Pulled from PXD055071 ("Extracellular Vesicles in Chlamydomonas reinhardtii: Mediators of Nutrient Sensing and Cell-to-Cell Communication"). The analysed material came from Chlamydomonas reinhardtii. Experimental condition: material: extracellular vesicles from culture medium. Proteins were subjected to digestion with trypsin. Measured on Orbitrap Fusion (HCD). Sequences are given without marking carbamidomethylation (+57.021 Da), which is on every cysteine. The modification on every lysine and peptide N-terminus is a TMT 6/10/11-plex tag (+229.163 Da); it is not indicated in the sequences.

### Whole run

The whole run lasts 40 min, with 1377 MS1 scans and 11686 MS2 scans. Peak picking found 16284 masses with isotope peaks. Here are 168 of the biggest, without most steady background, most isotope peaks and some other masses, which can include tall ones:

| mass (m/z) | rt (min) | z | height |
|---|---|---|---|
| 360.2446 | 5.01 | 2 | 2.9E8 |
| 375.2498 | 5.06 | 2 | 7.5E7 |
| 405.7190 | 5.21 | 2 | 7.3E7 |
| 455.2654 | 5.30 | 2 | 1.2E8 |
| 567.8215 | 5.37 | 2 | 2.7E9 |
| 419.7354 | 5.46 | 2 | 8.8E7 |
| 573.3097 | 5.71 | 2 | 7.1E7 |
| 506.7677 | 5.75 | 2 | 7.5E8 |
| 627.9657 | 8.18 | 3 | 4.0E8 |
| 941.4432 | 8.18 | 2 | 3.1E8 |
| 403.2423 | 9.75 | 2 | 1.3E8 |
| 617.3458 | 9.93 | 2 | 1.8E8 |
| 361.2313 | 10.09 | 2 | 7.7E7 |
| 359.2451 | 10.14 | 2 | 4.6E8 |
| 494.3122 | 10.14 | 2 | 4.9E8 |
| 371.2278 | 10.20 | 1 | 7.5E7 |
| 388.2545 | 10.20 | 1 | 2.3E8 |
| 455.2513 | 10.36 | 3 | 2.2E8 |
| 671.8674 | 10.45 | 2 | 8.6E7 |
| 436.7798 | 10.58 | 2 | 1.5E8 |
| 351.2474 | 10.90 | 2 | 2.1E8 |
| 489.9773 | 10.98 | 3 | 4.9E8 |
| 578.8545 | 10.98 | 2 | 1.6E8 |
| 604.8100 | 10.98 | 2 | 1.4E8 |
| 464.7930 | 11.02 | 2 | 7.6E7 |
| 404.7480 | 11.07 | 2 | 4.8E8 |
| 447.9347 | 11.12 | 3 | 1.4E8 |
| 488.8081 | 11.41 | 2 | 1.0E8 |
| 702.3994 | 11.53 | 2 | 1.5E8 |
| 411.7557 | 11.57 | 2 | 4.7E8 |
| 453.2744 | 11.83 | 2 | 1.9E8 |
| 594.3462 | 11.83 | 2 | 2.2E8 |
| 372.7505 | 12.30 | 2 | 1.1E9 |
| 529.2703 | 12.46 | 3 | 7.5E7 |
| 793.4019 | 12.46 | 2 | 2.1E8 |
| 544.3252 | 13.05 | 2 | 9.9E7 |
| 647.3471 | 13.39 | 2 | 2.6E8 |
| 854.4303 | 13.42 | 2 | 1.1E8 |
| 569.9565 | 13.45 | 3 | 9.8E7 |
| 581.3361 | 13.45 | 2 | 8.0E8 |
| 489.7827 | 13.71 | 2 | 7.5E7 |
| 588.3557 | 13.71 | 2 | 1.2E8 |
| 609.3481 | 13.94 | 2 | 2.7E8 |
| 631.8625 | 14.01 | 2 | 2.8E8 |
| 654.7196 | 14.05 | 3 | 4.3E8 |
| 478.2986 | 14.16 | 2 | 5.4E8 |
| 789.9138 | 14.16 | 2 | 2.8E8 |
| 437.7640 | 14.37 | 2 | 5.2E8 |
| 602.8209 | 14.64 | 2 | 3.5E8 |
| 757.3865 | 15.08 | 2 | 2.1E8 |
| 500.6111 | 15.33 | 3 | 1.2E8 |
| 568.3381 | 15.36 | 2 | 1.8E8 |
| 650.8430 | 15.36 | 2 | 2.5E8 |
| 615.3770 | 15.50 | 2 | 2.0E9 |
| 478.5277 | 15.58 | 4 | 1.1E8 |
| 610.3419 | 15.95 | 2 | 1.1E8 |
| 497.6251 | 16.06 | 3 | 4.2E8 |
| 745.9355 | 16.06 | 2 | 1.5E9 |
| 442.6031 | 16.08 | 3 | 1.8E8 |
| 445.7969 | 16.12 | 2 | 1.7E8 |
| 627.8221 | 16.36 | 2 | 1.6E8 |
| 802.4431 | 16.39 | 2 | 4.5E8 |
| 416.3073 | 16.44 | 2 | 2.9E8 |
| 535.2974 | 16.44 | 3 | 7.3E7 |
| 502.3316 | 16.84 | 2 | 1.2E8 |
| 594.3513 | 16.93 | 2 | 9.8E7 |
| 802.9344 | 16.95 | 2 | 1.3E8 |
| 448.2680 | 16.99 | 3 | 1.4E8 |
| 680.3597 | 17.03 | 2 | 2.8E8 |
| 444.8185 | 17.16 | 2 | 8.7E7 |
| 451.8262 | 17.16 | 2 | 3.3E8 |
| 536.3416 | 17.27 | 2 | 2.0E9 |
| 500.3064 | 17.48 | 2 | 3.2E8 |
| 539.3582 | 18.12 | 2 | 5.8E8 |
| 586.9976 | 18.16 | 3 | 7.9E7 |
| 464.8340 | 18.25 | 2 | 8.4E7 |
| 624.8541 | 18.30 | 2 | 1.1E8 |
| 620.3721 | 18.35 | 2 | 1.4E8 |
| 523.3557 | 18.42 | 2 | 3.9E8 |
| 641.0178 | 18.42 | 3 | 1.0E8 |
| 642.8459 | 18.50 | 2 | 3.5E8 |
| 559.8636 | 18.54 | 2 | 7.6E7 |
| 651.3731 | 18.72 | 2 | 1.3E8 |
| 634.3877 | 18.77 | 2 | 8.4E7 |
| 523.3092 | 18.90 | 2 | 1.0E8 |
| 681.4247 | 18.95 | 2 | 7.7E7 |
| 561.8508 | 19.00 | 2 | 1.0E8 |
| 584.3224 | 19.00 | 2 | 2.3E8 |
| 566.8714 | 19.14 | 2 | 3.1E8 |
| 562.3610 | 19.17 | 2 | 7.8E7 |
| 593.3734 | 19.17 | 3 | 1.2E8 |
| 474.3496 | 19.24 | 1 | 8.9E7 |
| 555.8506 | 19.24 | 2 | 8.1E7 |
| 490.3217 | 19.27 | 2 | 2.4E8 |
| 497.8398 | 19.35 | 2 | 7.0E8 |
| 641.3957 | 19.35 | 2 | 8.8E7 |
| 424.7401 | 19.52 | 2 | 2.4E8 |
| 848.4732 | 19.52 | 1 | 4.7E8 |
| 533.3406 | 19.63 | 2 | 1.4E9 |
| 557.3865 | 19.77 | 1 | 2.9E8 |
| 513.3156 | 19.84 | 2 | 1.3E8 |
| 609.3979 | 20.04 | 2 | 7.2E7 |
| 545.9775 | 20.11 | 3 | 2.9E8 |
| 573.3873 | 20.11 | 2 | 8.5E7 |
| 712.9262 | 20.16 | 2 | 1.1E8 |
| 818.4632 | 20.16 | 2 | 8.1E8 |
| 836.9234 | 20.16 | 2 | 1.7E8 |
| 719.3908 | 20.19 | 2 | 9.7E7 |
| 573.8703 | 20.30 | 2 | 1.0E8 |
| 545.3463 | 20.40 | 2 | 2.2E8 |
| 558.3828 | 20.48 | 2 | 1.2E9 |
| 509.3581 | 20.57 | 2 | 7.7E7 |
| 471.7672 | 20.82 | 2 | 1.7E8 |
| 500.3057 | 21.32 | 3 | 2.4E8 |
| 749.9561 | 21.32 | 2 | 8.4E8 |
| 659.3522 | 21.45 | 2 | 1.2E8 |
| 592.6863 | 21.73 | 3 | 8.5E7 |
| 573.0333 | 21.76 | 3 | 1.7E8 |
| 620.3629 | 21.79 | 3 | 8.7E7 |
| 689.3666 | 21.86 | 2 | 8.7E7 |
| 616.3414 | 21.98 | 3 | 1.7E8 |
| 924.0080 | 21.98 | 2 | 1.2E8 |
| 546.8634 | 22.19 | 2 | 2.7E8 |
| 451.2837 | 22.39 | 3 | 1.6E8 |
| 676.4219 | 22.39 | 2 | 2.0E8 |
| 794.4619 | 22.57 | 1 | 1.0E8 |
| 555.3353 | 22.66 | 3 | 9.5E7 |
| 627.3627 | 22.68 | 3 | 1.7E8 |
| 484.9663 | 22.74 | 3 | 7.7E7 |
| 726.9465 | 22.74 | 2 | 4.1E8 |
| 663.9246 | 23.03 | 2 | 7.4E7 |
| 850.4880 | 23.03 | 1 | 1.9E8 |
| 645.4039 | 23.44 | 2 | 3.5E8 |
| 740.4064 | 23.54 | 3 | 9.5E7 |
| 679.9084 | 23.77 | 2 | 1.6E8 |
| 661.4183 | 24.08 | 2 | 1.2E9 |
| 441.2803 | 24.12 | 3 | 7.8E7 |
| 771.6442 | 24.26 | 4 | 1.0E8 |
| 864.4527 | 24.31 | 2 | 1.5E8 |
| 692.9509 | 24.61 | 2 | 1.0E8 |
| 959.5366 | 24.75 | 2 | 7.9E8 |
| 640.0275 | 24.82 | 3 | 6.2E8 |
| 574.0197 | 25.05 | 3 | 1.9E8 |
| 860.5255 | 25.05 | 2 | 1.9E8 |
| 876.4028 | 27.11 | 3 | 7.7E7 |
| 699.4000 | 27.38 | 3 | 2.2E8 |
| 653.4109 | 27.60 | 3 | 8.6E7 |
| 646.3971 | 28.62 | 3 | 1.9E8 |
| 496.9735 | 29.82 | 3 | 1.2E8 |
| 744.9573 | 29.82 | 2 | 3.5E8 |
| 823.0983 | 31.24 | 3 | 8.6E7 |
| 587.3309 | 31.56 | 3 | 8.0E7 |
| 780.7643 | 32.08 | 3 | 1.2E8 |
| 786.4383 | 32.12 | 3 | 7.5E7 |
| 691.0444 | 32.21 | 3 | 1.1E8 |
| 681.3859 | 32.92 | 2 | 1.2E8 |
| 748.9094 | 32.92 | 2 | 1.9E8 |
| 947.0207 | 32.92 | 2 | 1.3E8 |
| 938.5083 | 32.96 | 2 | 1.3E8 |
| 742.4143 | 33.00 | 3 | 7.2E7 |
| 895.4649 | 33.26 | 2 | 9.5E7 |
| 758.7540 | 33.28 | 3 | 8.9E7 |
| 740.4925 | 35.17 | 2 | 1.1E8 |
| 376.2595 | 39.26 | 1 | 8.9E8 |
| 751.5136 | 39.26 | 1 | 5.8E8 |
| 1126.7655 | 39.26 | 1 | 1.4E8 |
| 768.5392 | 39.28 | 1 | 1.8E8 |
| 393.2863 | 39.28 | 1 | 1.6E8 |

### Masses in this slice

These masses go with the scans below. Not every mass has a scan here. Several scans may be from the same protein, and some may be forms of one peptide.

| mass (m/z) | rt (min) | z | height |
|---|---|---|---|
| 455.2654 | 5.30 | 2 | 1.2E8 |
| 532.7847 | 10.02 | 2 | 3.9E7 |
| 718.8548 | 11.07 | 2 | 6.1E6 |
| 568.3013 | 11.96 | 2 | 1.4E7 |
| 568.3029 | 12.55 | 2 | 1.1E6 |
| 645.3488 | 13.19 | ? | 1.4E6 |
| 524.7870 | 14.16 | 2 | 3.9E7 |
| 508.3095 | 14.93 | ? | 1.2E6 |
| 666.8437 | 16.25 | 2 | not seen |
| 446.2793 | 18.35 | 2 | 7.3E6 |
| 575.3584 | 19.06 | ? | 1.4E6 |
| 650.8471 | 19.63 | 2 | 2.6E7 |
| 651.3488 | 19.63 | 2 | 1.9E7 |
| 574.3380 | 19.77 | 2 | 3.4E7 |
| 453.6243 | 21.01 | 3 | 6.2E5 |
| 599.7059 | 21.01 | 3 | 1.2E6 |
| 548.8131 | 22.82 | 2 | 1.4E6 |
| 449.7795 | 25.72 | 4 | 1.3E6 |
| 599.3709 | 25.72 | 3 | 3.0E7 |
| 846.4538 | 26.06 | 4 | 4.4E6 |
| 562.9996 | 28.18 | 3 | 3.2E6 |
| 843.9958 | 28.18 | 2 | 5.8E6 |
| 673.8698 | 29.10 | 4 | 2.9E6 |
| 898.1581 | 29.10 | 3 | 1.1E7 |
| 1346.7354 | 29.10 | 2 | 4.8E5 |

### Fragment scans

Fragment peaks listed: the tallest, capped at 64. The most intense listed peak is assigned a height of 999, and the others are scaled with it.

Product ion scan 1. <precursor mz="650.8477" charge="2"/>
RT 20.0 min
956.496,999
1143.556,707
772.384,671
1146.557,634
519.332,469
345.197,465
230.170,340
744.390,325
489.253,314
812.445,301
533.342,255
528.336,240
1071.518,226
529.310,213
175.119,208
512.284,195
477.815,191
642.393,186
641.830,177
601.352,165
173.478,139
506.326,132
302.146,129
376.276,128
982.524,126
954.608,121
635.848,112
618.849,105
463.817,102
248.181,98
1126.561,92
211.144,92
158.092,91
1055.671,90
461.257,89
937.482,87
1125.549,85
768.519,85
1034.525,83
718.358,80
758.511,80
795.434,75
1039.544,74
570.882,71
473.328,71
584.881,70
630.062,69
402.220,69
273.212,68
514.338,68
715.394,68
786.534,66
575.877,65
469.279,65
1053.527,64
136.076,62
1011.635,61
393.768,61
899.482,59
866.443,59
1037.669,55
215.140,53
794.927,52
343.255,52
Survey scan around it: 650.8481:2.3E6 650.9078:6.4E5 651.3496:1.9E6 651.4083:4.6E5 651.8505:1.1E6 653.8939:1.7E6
Likeliest peptide: DGSPWPLGSR
Confidence: very high, 99%
Competing matches: -
Peak annotations:
956.50: y9
772.38: b5
345.20: b1
230.17: tag ion
744.39: a5
489.25: b3
812.45: y7
529.31: y5
175.12: y1
512.28: y5-NH3
302.15: y3-NH3
982.52: b7
158.09: y1-NH3
461.26: a3
1039.54: b8
402.22: b2
715.39: y6
899.48: y8

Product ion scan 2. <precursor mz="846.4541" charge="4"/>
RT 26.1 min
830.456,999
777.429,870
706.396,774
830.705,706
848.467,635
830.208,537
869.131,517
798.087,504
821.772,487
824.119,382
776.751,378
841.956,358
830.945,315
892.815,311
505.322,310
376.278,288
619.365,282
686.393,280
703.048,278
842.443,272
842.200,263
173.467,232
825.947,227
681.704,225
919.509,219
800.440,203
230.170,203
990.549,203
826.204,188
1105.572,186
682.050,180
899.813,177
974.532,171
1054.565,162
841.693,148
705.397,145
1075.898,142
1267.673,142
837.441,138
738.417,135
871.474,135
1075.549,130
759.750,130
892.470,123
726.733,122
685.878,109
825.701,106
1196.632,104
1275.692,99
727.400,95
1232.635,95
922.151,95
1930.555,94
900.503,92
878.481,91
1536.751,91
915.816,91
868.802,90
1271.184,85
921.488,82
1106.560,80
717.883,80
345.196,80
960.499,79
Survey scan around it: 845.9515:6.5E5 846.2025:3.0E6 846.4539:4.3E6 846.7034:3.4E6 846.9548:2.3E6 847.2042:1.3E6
Likeliest peptide: DLLDEKM(ox)DKAEDAVDAAAASNEK via the M+1 peak
Confidence: very high, 99%
Competing matches: -
Peak annotations:
830.46: y6-H2O
777.43: y5
706.40: y4
848.47: y6
830.21: parent-CH4SO 4+
869.13: b18 3+
798.09: b15 3+
821.77: b16 3+
841.96: parent-NH3 4+
892.82: b19 3+
505.32: y2
376.28: y1
619.37: y3
686.39: b4
703.05: b12 3+
842.20: parent-NH3 4+ 13C
919.51: y7
230.17: tag ion
990.55: y8
1105.57: y9
974.53: y15 2+
841.69: parent-H2O 4+
1267.67: b17 2+
759.75: b14 3+
726.73: b13 3+
1196.63: b15 2+
1275.69: y11
717.88: b8 2+
345.20: b1

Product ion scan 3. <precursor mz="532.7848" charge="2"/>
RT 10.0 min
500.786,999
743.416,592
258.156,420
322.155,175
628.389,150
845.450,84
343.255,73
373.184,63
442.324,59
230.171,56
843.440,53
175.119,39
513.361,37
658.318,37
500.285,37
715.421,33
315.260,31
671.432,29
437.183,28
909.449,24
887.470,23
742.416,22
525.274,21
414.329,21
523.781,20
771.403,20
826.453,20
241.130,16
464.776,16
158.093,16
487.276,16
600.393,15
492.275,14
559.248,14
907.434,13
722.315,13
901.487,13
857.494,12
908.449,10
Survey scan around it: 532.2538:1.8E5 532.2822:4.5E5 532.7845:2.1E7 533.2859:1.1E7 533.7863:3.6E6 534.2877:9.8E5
Likeliest peptide: LVADDM(ox)R
Confidence: very high, 99%
Competing matches: -
Peak annotations:
500.79: parent-CH4SO 2+
743.42: b5
258.16: y2-CH4SO
322.16: y2
628.39: b4
343.26: b1
373.18: y3-CH4SO
442.32: b2
230.17: tag ion
175.12: y1
513.36: b3
658.32: y6-CH4SO
715.42: a5
315.26: a1
437.18: y3
414.33: a2
523.78: parent-H2O 2+
826.45: b6-CH4SO
158.09: y1-NH3
600.39: a4
559.25: y5-CH4SO
722.32: y6

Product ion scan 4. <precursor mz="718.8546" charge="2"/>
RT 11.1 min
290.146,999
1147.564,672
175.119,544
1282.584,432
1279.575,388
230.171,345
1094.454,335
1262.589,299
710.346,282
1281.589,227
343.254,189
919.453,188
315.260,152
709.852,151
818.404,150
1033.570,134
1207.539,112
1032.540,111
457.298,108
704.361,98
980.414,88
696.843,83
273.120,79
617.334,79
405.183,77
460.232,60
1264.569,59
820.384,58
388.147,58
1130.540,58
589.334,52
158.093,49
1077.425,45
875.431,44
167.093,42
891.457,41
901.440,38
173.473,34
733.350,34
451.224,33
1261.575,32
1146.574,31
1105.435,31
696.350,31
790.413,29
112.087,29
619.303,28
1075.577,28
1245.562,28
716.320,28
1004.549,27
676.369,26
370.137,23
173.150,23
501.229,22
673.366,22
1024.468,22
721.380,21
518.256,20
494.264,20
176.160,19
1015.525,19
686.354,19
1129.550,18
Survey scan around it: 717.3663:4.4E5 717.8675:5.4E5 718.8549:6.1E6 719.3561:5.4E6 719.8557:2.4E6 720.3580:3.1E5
Likeliest peptide: INCSNTLDDR
Confidence: very high, 99%
Competing matches: -
Peak annotations:
290.15: y2
1147.56: b8
175.12: y1
230.17: tag ion
1094.45: y9
1262.59: b9
710.35: parent-NH3 2+
343.25: b1
919.45: b6
315.26: a1
709.85: parent-H2O 2+
818.40: b5
1032.54: b7
457.30: b2
704.36: b4
980.41: y8
273.12: y2-NH3
617.33: b3
820.38: y7
388.15: y3-NH3
1130.54: b8-NH3
589.33: a3
158.09: y1-NH3
1077.43: y9-NH3
891.46: a6
901.44: b6-H2O
733.35: y6
790.41: a5
112.09: R-NH3 immonium
619.30: y5
1245.56: b9-NH3
716.32: y6-NH3
676.37: a4
501.23: y4-NH3
518.26: y4
686.35: b4-H2O
1129.55: b8-H2O

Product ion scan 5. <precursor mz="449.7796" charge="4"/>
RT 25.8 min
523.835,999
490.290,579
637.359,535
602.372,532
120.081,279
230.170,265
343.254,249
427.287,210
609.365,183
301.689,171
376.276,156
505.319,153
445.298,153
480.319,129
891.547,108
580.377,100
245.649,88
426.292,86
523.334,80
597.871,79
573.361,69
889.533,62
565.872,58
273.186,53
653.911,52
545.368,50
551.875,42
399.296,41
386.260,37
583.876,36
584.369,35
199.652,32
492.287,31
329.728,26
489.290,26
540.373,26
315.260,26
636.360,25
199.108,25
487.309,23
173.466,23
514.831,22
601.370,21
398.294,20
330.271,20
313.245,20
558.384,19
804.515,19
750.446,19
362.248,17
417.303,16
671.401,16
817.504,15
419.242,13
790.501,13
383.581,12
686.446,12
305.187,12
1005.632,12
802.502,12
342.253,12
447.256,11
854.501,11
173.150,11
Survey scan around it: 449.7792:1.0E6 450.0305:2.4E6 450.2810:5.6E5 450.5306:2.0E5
Likeliest peptide: LM(ox)FLSKPEK
Confidence: very high, 99%
Competing matches: -
Peak annotations:
523.84: y5 2+
490.29: b2
637.36: b3
602.37: y3
120.08: F immonium
230.17: tag ion
343.25: b1
427.29: SK-H2O internal
609.37: a3
301.69: y3 2+
376.28: y1
505.32: y2
445.30: SK internal
480.32: y4 2+
580.38: y6 2+
426.29: b2-CH4SO
597.87: b6 2+
573.36: b3-CH4SO
653.91: y7 2+
540.37: LSK-H2O internal
315.26: a1
487.31: y2-H2O
514.83: y5-H2O 2+
558.38: LSK internal
750.45: b4
417.30: SK-CO internal
686.45: b4-CH4SO

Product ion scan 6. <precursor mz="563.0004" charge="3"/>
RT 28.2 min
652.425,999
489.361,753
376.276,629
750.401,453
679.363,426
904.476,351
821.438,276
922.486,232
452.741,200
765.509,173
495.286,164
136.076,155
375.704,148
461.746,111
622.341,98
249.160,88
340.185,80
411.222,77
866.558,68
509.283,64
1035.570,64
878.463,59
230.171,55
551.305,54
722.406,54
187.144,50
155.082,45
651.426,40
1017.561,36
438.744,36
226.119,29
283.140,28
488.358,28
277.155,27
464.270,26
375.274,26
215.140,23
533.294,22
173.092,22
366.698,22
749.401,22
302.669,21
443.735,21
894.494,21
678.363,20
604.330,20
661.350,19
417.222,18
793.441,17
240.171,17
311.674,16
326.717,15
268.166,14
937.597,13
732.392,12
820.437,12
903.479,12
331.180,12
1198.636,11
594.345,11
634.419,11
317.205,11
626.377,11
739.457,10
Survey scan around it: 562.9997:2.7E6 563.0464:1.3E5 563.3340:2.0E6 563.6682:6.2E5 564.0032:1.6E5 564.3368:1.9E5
Likeliest peptide: SFSAGAATLYIK
Confidence: very high, 99%
Competing matches: -
Peak annotations:
652.43: y3
489.36: y2
376.28: y1
750.40: b6
679.36: b5
904.48: b8-H2O
821.44: b7
922.49: b8
765.51: y4
136.08: Y immonium
622.34: b4
249.16: LY-CO internal
866.56: y5
1035.57: b9
230.17: tag ion
551.31: b3
722.41: a6
187.14: TL-CO internal
155.08: AT-H2O internal
1017.56: b9-H2O
277.16: LY internal
464.27: b2
215.14: TL internal
533.29: b3-H2O
173.09: AT internal
894.49: a8
604.33: b4-H2O
661.35: b5-H2O
793.44: a7
326.72: y3 2+
937.60: y6
732.39: b6-H2O
1198.64: b10
594.35: a4
634.42: y3-H2O
317.21: b1

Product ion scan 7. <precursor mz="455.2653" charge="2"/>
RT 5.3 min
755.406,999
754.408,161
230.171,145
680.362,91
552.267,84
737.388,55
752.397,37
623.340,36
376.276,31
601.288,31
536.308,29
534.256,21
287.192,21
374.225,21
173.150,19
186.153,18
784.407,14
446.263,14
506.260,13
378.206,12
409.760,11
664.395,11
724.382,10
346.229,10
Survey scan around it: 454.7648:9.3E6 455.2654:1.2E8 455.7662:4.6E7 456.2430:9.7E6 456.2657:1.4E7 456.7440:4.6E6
Likeliest peptide: no confident match

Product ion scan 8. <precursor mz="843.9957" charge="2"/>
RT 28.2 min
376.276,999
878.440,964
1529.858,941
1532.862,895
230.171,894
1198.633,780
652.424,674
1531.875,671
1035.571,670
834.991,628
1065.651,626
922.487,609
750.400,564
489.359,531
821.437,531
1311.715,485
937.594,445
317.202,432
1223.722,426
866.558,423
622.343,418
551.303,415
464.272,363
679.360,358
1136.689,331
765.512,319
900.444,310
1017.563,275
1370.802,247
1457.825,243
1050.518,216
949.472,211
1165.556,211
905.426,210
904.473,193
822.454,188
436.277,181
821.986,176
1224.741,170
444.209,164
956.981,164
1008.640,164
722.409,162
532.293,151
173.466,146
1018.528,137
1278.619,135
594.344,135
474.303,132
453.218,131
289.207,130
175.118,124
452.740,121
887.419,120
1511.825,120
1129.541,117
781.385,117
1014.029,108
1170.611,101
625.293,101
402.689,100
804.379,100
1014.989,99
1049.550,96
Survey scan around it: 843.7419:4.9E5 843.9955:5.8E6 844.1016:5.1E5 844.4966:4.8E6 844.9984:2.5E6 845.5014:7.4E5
The same neutral mass as scan 6, in a different charge state and at about the same time. Recurring here: scan 6's b9, b10, y1, y2, y3, y4, y5 and y6.
Likeliest peptide: SFSAGAATLYIK
Confidence: very high, 99%
Competing matches: -
Peak annotations:
376.28: y1
230.17: tag ion
1198.63: b10
652.42: y3
1035.57: b9
834.99: parent-H2O 2+
1065.65: y8
922.49: b8
750.40: b6
489.36: y2
821.44: b7
1311.72: b11
937.59: y6
317.20: b1
1223.72: y10
866.56: y5
622.34: b4
551.30: b3
464.27: b2
679.36: b5
1136.69: y9
765.51: y4
1017.56: b9-H2O
1370.80: y11
904.47: b8-H2O
436.28: a2
1008.64: y7
722.41: a6
594.34: a4
289.21: a1

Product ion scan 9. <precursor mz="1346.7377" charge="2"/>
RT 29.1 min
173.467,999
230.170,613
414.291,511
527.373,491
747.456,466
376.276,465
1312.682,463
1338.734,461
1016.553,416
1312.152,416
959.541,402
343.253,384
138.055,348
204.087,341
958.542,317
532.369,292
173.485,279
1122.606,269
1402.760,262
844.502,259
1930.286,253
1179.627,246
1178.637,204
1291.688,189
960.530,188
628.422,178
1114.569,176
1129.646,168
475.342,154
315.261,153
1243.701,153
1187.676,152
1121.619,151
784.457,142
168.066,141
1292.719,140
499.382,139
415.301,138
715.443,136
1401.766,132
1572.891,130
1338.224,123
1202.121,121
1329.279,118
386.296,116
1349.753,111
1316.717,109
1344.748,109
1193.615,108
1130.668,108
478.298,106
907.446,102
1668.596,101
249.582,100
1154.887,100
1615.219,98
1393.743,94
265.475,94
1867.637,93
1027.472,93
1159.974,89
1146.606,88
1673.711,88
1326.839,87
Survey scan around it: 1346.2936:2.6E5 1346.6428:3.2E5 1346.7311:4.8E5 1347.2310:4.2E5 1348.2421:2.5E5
Likeliest peptide: LAITSENYGLGTGGLGPDSQGVK
Confidence: very high, 99%
Competing matches: -
Peak annotations:
230.17: tag ion
414.29: b2
527.37: b3
747.46: y5
376.28: y1
1016.55: y8
959.54: y7
343.25: b1
958.54: b7
532.37: y3
844.50: b6
1178.64: b9
1291.69: b10
628.42: b4
1129.65: y9
475.34: y2
315.26: a1
1243.70: y11
1121.62: b8
499.38: a3
715.44: b5
1401.77: y13
1338.22: parent-NH3 2+
386.30: a2
1344.75: y12

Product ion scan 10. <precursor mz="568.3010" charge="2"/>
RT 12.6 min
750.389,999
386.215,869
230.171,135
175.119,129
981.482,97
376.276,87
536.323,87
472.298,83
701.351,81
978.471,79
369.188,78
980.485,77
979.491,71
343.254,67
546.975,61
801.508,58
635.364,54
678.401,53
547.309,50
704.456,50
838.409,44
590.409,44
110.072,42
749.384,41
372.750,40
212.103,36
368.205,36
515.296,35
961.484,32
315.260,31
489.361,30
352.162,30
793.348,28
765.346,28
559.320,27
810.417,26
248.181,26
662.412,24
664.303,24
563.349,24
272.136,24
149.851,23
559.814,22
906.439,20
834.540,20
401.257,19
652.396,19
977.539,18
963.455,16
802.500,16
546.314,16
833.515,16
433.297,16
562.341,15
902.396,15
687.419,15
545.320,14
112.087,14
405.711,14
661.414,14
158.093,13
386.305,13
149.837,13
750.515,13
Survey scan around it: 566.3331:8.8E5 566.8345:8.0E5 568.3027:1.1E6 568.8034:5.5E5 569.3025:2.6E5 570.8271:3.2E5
Likeliest peptide: IEYDPNR
Confidence: high, 95%
Competing matches: -
Peak annotations:
750.39: b4
386.22: y3
230.17: tag ion
175.12: y1
472.30: b2
369.19: y3-NH3
343.25: b1
635.36: b3
212.10: PN internal
368.21: y3-H2O
961.48: b6
315.26: a1
793.35: y6
664.30: y5
272.14: y2-NH3
112.09: R-NH3 immonium
158.09: y1-NH3

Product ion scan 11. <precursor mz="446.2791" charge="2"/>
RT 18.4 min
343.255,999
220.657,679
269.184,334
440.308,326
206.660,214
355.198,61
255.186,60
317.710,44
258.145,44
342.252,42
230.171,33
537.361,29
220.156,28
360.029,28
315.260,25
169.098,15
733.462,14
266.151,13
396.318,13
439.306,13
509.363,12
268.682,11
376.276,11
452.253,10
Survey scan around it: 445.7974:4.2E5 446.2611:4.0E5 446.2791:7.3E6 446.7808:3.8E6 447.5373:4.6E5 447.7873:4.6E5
Likeliest peptide: LPPPPAA
Confidence: high, 95%
Competing matches: -
Peak annotations:
343.26: b1
440.31: b2
355.20: y4
258.15: y3
230.17: tag ion
537.36: b3
315.26: a1
169.10: PA internal
266.15: PPA internal
509.36: a3
452.25: y5

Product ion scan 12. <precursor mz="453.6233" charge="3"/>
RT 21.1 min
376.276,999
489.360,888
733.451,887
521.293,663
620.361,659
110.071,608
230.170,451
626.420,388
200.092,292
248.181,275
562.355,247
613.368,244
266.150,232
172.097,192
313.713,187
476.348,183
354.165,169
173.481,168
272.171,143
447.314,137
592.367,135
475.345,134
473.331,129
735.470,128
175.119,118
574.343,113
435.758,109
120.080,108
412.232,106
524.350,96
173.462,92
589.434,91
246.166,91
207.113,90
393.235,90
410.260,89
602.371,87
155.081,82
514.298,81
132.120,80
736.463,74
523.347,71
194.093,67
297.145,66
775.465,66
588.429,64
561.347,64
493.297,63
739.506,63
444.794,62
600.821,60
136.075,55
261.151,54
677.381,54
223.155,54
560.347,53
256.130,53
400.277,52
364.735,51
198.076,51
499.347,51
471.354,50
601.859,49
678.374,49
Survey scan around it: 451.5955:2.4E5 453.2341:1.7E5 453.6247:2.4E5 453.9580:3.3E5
Likeliest peptide: YQVLHLK
Confidence: very high, 99%
Competing matches: -
Peak annotations:
376.28: y1
489.36: y2
733.45: b4
521.29: b2
620.36: b3
110.07: H immonium
230.17: tag ion
626.42: y3
313.71: y3 2+
592.37: a3
435.76: b5 2+
393.24: b1
493.30: a2
739.51: y4
136.08: Y immonium
471.35: y2-H2O

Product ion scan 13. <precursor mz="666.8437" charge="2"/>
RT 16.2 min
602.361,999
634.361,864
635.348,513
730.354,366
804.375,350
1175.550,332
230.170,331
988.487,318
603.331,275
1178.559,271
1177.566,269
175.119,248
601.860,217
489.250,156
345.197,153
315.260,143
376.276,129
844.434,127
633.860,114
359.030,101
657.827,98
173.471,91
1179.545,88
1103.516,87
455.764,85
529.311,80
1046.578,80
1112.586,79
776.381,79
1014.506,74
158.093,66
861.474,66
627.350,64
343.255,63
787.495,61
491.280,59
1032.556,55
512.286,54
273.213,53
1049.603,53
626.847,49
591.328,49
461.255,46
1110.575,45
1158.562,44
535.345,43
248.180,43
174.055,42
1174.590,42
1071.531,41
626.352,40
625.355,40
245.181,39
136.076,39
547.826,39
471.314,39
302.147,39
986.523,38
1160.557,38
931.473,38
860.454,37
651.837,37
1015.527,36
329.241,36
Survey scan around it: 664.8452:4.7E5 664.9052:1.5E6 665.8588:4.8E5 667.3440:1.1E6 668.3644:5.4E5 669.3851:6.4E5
Compared with scan 1, the neutral mass is about 31.99 Da heavier. Shared peaks include that scan's b1, b3, y1 and y5. Moved by the same mass: that scan's b5 to 804.38, b7 to 1014.51, b8 to 1071.53, y7 to 844.43, y8 to 931.47.
Likeliest peptide: DGSPW(diox)PLGSR
Confidence: high, 90%
Competing matches: -
Peak annotations:
730.35: y6-NH3
804.38: b5
230.17: tag ion
988.49: y9
175.12: y1
489.25: b3
345.20: b1
844.43: y7
529.31: y5
776.38: a5
1014.51: b7
158.09: y1-NH3
512.29: y5-NH3
461.26: a3
1158.56: b9
1071.53: b8
302.15: y3-NH3
931.47: y8

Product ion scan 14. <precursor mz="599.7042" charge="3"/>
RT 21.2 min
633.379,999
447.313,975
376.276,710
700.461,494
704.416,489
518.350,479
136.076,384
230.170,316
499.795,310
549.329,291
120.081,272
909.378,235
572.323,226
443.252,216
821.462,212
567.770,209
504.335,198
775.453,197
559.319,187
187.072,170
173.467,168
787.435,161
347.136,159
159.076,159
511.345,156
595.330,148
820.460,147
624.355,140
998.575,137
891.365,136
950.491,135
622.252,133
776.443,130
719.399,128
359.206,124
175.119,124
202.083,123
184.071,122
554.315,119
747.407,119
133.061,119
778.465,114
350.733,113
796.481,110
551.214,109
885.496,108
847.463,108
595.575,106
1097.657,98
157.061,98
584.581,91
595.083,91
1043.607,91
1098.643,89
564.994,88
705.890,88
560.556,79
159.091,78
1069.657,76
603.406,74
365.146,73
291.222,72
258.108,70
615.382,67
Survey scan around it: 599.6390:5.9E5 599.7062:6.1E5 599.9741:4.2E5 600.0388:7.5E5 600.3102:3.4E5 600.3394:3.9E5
Likeliest peptide: RLEQELVPVQK
Confidence: high, 95%
Competing matches: -
Peak annotations:
376.28: y1
700.46: y4
230.17: tag ion
499.80: b6 2+
549.33: b7 2+
443.25: b5 2+
504.34: y2
998.58: b6
350.73: y4 2+
885.50: b5
1097.66: b7
1069.66: a7
603.41: y3

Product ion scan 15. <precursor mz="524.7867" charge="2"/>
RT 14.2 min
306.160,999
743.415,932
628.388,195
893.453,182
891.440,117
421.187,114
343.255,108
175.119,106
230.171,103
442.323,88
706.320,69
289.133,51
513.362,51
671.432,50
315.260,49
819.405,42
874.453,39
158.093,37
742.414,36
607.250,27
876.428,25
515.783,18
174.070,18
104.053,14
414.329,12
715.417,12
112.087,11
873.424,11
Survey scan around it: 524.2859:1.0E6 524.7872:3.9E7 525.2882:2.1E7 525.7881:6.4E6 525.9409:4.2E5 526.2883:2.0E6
Compared with scan 3, this peptide measures about 16.00 Da lighter. The peaks in common include scan 3's b1, b2, b3, b4, b5 and y1. Shifted by that mass: scan 3's y2 to 306.16, y3 to 421.19, y6 to 706.32.
Likeliest peptide: LVADDMR
Confidence: very high, 99%
Competing matches: -
Peak annotations:
306.16: y2
743.42: b5
628.39: b4
421.19: y3
343.26: b1
175.12: y1
230.17: tag ion
442.32: b2
706.32: y6
289.13: y2-NH3
513.36: b3
315.26: a1
874.45: b6
158.09: y1-NH3
607.25: y5
515.78: parent-H2O 2+
104.05: M immonium
414.33: a2
715.42: a5
112.09: R-NH3 immonium

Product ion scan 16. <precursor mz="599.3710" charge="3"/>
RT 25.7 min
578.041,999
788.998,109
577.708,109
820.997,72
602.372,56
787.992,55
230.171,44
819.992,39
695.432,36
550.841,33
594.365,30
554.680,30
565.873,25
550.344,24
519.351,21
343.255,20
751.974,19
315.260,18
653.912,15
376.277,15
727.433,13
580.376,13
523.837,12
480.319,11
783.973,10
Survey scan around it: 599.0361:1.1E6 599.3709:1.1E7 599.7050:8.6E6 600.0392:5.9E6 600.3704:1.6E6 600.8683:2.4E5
Same neutral mass as scan 5, at another charge and at about the same time. Shared peaks include that scan's b1, y1, y3, y4 2+, y5 2+, y6 2+ and y7 2+.
Likeliest peptide: LM(ox)FLSKPEK
Confidence: high, 90%
Competing matches: -
Peak annotations:
578.04: parent-CH4SO 3+
602.37: y3
230.17: tag ion
695.43: y8-CH4SO 2+
343.26: b1
315.26: a1
653.91: y7 2+
376.28: y1
727.43: y8 2+
580.38: y6 2+
523.84: y5 2+
480.32: y4 2+

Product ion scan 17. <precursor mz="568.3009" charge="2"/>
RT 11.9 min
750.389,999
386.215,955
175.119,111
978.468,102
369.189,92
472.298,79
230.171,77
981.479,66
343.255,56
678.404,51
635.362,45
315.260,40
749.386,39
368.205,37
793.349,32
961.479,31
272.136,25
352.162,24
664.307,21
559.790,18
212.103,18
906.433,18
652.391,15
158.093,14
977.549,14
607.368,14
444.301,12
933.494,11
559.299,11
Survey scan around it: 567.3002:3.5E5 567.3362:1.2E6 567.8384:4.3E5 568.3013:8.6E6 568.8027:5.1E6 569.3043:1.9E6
Same precursor as scan 10. Recurring here: that scan's b2, b3, b4, b6, y1, y3, y5 and y6.
Likeliest peptide: IEYDPNR
Confidence: very high, 98%
Competing matches: -
Peak annotations:
750.39: b4
386.22: y3
175.12: y1
369.19: y3-NH3
472.30: b2
230.17: tag ion
343.26: b1
635.36: b3
315.26: a1
368.21: y3-H2O
793.35: y6
961.48: b6
272.14: y2-NH3
664.31: y5
559.79: parent-NH3 2+
212.10: PN internal
158.09: y1-NH3
607.37: a3
444.30: a2
933.49: a6
559.30: parent-H2O 2+

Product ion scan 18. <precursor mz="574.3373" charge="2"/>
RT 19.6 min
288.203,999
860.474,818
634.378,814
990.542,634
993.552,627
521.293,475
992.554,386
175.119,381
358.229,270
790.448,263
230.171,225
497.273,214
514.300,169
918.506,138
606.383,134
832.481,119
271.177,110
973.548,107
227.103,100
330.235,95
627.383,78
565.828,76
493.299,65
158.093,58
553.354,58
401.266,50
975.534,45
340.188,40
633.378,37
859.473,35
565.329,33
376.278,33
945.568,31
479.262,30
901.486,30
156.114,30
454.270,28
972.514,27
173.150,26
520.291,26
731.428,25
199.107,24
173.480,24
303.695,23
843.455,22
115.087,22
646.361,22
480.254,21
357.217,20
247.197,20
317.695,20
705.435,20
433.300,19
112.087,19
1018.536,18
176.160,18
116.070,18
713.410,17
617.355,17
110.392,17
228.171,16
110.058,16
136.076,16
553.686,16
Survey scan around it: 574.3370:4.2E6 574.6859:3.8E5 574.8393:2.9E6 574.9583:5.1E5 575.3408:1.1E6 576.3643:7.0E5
Likeliest peptide: QYIPELR
Confidence: very high, 98%
Competing matches: -
Peak annotations:
288.20: y2
860.47: b5
634.38: b3
521.29: b2
175.12: y1
358.23: b1
790.45: y6
230.17: tag ion
497.27: y4-NH3
514.30: y4
606.38: a3
832.48: a5
271.18: y2-NH3
973.55: b6
227.10: PE internal
330.24: a1
627.38: y5
565.83: parent-NH3 2+
493.30: a2
158.09: y1-NH3
340.19: IPE internal
565.33: parent-H2O 2+
945.57: a6
731.43: b4
199.11: PE-CO internal
112.09: R-NH3 immonium
617.36: b3-NH3
136.08: Y immonium

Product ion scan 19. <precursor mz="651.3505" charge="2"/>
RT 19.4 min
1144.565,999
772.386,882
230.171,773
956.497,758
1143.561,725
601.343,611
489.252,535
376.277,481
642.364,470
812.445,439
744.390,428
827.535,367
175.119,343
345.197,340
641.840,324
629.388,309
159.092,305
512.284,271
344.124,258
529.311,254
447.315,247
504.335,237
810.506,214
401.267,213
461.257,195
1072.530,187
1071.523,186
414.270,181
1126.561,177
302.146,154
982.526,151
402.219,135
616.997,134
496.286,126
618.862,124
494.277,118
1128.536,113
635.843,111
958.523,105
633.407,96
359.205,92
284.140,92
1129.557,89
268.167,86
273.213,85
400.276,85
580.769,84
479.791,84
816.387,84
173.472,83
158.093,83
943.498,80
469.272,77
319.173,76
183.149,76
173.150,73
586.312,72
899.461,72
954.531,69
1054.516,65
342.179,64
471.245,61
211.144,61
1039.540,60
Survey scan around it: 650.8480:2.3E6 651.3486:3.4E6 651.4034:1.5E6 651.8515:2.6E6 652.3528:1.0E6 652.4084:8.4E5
Likeliest peptide: DGSPWPLGSR via the M+1 peak
Confidence: very high, 99%
Competing matches: -
Peak annotations:
772.39: b5
230.17: tag ion
956.50: y9
489.25: b3
812.45: y7
744.39: a5
175.12: y1
345.20: b1
641.84: parent-H2O 2+
159.09: W immonium
512.28: y5-NH3
529.31: y5
461.26: a3
1126.56: b9
302.15: y3-NH3
982.53: b7
402.22: b2
494.28: PWPL internal
268.17: PLG internal
158.09: y1-NH3
319.17: y3
586.31: b4
954.53: a7
471.25: b3-H2O
1039.54: b8

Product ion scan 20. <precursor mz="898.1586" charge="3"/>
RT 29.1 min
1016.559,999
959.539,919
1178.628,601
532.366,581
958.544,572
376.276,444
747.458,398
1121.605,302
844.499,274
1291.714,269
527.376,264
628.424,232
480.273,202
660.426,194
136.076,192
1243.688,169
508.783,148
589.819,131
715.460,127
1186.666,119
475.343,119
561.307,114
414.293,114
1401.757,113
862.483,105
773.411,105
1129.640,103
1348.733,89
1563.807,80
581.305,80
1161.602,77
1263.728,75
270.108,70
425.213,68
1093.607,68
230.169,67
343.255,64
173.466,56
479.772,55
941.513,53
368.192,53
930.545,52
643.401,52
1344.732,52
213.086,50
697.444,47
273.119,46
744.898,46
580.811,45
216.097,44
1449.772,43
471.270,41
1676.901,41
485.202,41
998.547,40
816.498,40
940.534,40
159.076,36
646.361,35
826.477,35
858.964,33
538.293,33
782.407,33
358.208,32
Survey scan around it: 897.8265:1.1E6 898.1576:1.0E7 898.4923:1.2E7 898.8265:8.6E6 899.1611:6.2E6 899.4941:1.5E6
Same neutral mass as scan 9, at another charge and at about the same time. Recurring here: scan 9's y3, y5, y7, y8, y9, y11, y12 and y13.
Likeliest peptide: LAITSENYGLGTGGLGPDSQGVK
Confidence: very high, 99%
Competing matches: -
Peak annotations:
1016.56: y8
959.54: y7
1178.63: b9
532.37: y3
958.54: b7
376.28: y1
747.46: y5
1121.61: b8
844.50: b6
1291.71: b10
527.38: b3
628.42: b4
480.27: y7 2+
660.43: y4
136.08: Y immonium
1243.69: y11
508.78: y8 2+
715.46: b5
1186.67: y10
475.34: y2
414.29: b2
1401.76: y13
862.48: y6
1129.64: y9
1348.73: b11
1161.60: b9-NH3
270.11: GPD internal
1093.61: a8
230.17: tag ion
343.26: b1
941.51: b7-NH3
930.55: a7
643.40: y4-NH3
1344.73: y12
213.09: PD internal
697.44: b5-H2O
273.12: SQG internal
216.10: SQ internal
1449.77: b12
471.27: y7-H2O 2+
1676.90: b15
485.20: PDSQG internal
998.55: y8-H2O
940.53: b7-H2O
159.08: GT internal
858.96: y16-H2O 2+

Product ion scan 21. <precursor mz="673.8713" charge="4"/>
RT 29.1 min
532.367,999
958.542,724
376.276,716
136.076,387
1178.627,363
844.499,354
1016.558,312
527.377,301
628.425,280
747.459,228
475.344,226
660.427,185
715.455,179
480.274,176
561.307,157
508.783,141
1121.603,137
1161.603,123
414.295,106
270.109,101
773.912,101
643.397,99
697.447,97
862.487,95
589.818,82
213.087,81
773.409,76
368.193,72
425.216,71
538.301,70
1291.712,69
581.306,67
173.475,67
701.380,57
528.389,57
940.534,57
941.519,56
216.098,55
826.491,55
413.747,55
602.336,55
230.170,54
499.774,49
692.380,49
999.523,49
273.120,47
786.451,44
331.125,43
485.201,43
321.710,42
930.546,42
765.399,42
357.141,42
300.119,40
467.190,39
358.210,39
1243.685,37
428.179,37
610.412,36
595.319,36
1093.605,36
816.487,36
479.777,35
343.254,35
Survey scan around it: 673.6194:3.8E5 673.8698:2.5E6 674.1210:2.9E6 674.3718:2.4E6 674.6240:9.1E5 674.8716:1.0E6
Same neutral mass as scan 20, at another charge and at about the same time. Shared peaks include scan 20's y3, y4, y5, y6, y7 2+, y8, y8 2+ and y11.
Likeliest peptide: LAITSENYGLGTGGLGPDSQGVK
Confidence: very high, 99%
Competing matches: -
Peak annotations:
532.37: y3
958.54: b7
376.28: y1
136.08: Y immonium
1178.63: b9
844.50: b6
1016.56: y8
527.38: b3
628.43: b4
747.46: y5
475.34: y2
660.43: y4
715.46: b5
480.27: y7 2+
508.78: y8 2+
1121.60: b8
1161.60: b9-NH3
414.30: b2
270.11: GPD internal
643.40: y4-NH3
697.45: b5-H2O
862.49: y6
213.09: PD internal
1291.71: b10
701.38: y13 2+
940.53: b7-H2O
941.52: b7-NH3
216.10: SQ internal
826.49: b6-H2O
230.17: tag ion
499.77: y8-H2O 2+
692.38: y13-H2O 2+
999.52: y8-NH3
273.12: SQG internal
331.13: SEN internal
485.20: PDSQG internal
930.55: a7
357.14: GPDS internal
300.12: PDS internal
1243.69: y11
428.18: PDSQ internal
610.41: b4-H2O
1093.61: a8
343.25: b1

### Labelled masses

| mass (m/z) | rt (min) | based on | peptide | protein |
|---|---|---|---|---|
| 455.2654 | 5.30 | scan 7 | unknown | - |
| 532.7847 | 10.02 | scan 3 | LVADDM(ox)R | Fungal lipase-type domain-containing protein (A0A2K3DE56) |
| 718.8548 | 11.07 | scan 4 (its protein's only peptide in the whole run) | INCSNTLDDR | Uncharacterized protein (A8IW47) (rests on one peptide) |
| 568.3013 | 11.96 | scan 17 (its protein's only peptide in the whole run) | IEYDPNR | rpl2 (rests on one peptide) |
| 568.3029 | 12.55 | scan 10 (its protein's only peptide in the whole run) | IEYDPNR | rpl2 (rests on one peptide) |
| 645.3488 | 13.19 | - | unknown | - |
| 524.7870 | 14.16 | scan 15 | LVADDMR | Fungal lipase-type domain-containing protein (A0A2K3DE56) |
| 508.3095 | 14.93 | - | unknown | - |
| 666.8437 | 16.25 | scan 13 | DGSPW(diox)PLGSR | Pherophorin domain-containing protein (A0A2K3DUA6) |
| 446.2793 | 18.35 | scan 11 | LPPPPAA | Fungal lipase-type domain-containing protein (A0A2K3DE56) |
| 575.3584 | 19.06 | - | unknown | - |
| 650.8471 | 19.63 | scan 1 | DGSPWPLGSR | Pherophorin domain-containing protein (A0A2K3DUA6) |
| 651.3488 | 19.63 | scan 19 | DGSPWPLGSR via the M+1 peak | Pherophorin domain-containing protein (A0A2K3DUA6) |
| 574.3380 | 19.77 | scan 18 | QYIPELR | Pherophorin domain-containing protein (A0A2K3DUA6) |
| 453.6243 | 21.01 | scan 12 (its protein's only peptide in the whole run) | YQVLHLK | Uncharacterized protein (A0A2K3D8U2) (rests on one peptide) |
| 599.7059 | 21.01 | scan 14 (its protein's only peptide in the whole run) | RLEQELVPVQK | Maintenance of Photosystem II under High light 2 C-terminal domain-containing protein (A8HY43) (rests on one peptide) |
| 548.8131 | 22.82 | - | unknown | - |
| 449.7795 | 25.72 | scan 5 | LM(ox)FLSKPEK | Fungal lipase-type domain-containing protein (A0A2K3DE56) |
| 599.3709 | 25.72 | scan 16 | LM(ox)FLSKPEK | Fungal lipase-type domain-containing protein (A0A2K3DE56) |
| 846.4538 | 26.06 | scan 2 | DLLDEKM(ox)DKAEDAVDAAAASNEK via the M+1 peak | Fungal lipase-type domain-containing protein (A0A2K3DE56) |
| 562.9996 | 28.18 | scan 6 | SFSAGAATLYIK | Pherophorin domain-containing protein (A0A2K3DUA6) |
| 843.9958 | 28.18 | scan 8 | SFSAGAATLYIK | Pherophorin domain-containing protein (A0A2K3DUA6) |
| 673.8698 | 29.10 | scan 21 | LAITSENYGLGTGGLGPDSQGVK | Pherophorin domain-containing protein (A0A2K3DUA6) |
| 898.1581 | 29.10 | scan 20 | LAITSENYGLGTGGLGPDSQGVK | Pherophorin domain-containing protein (A0A2K3DUA6) |
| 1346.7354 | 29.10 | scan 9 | LAITSENYGLGTGGLGPDSQGVK | Pherophorin domain-containing protein (A0A2K3DUA6) |

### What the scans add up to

- Scans 1, 6, 8, 9, 13, 18, 19, 20 and 21: 4 peptides of Pherophorin domain-containing protein (CHLRE_04g221450v5, A0A2K3DUA6). These scans cover residues 335-341, 361-370, 474-485 and 590-612 of its 756 residues.
- Scans 2, 3, 5, 11, 15 and 16: 4 peptides of Fungal lipase-type domain-containing protein (CHLRE_09g390615v5, A0A2K3DE56). These scans cover residues 357-363, 396-418, 426-434 and 477-483 of its 483 residues.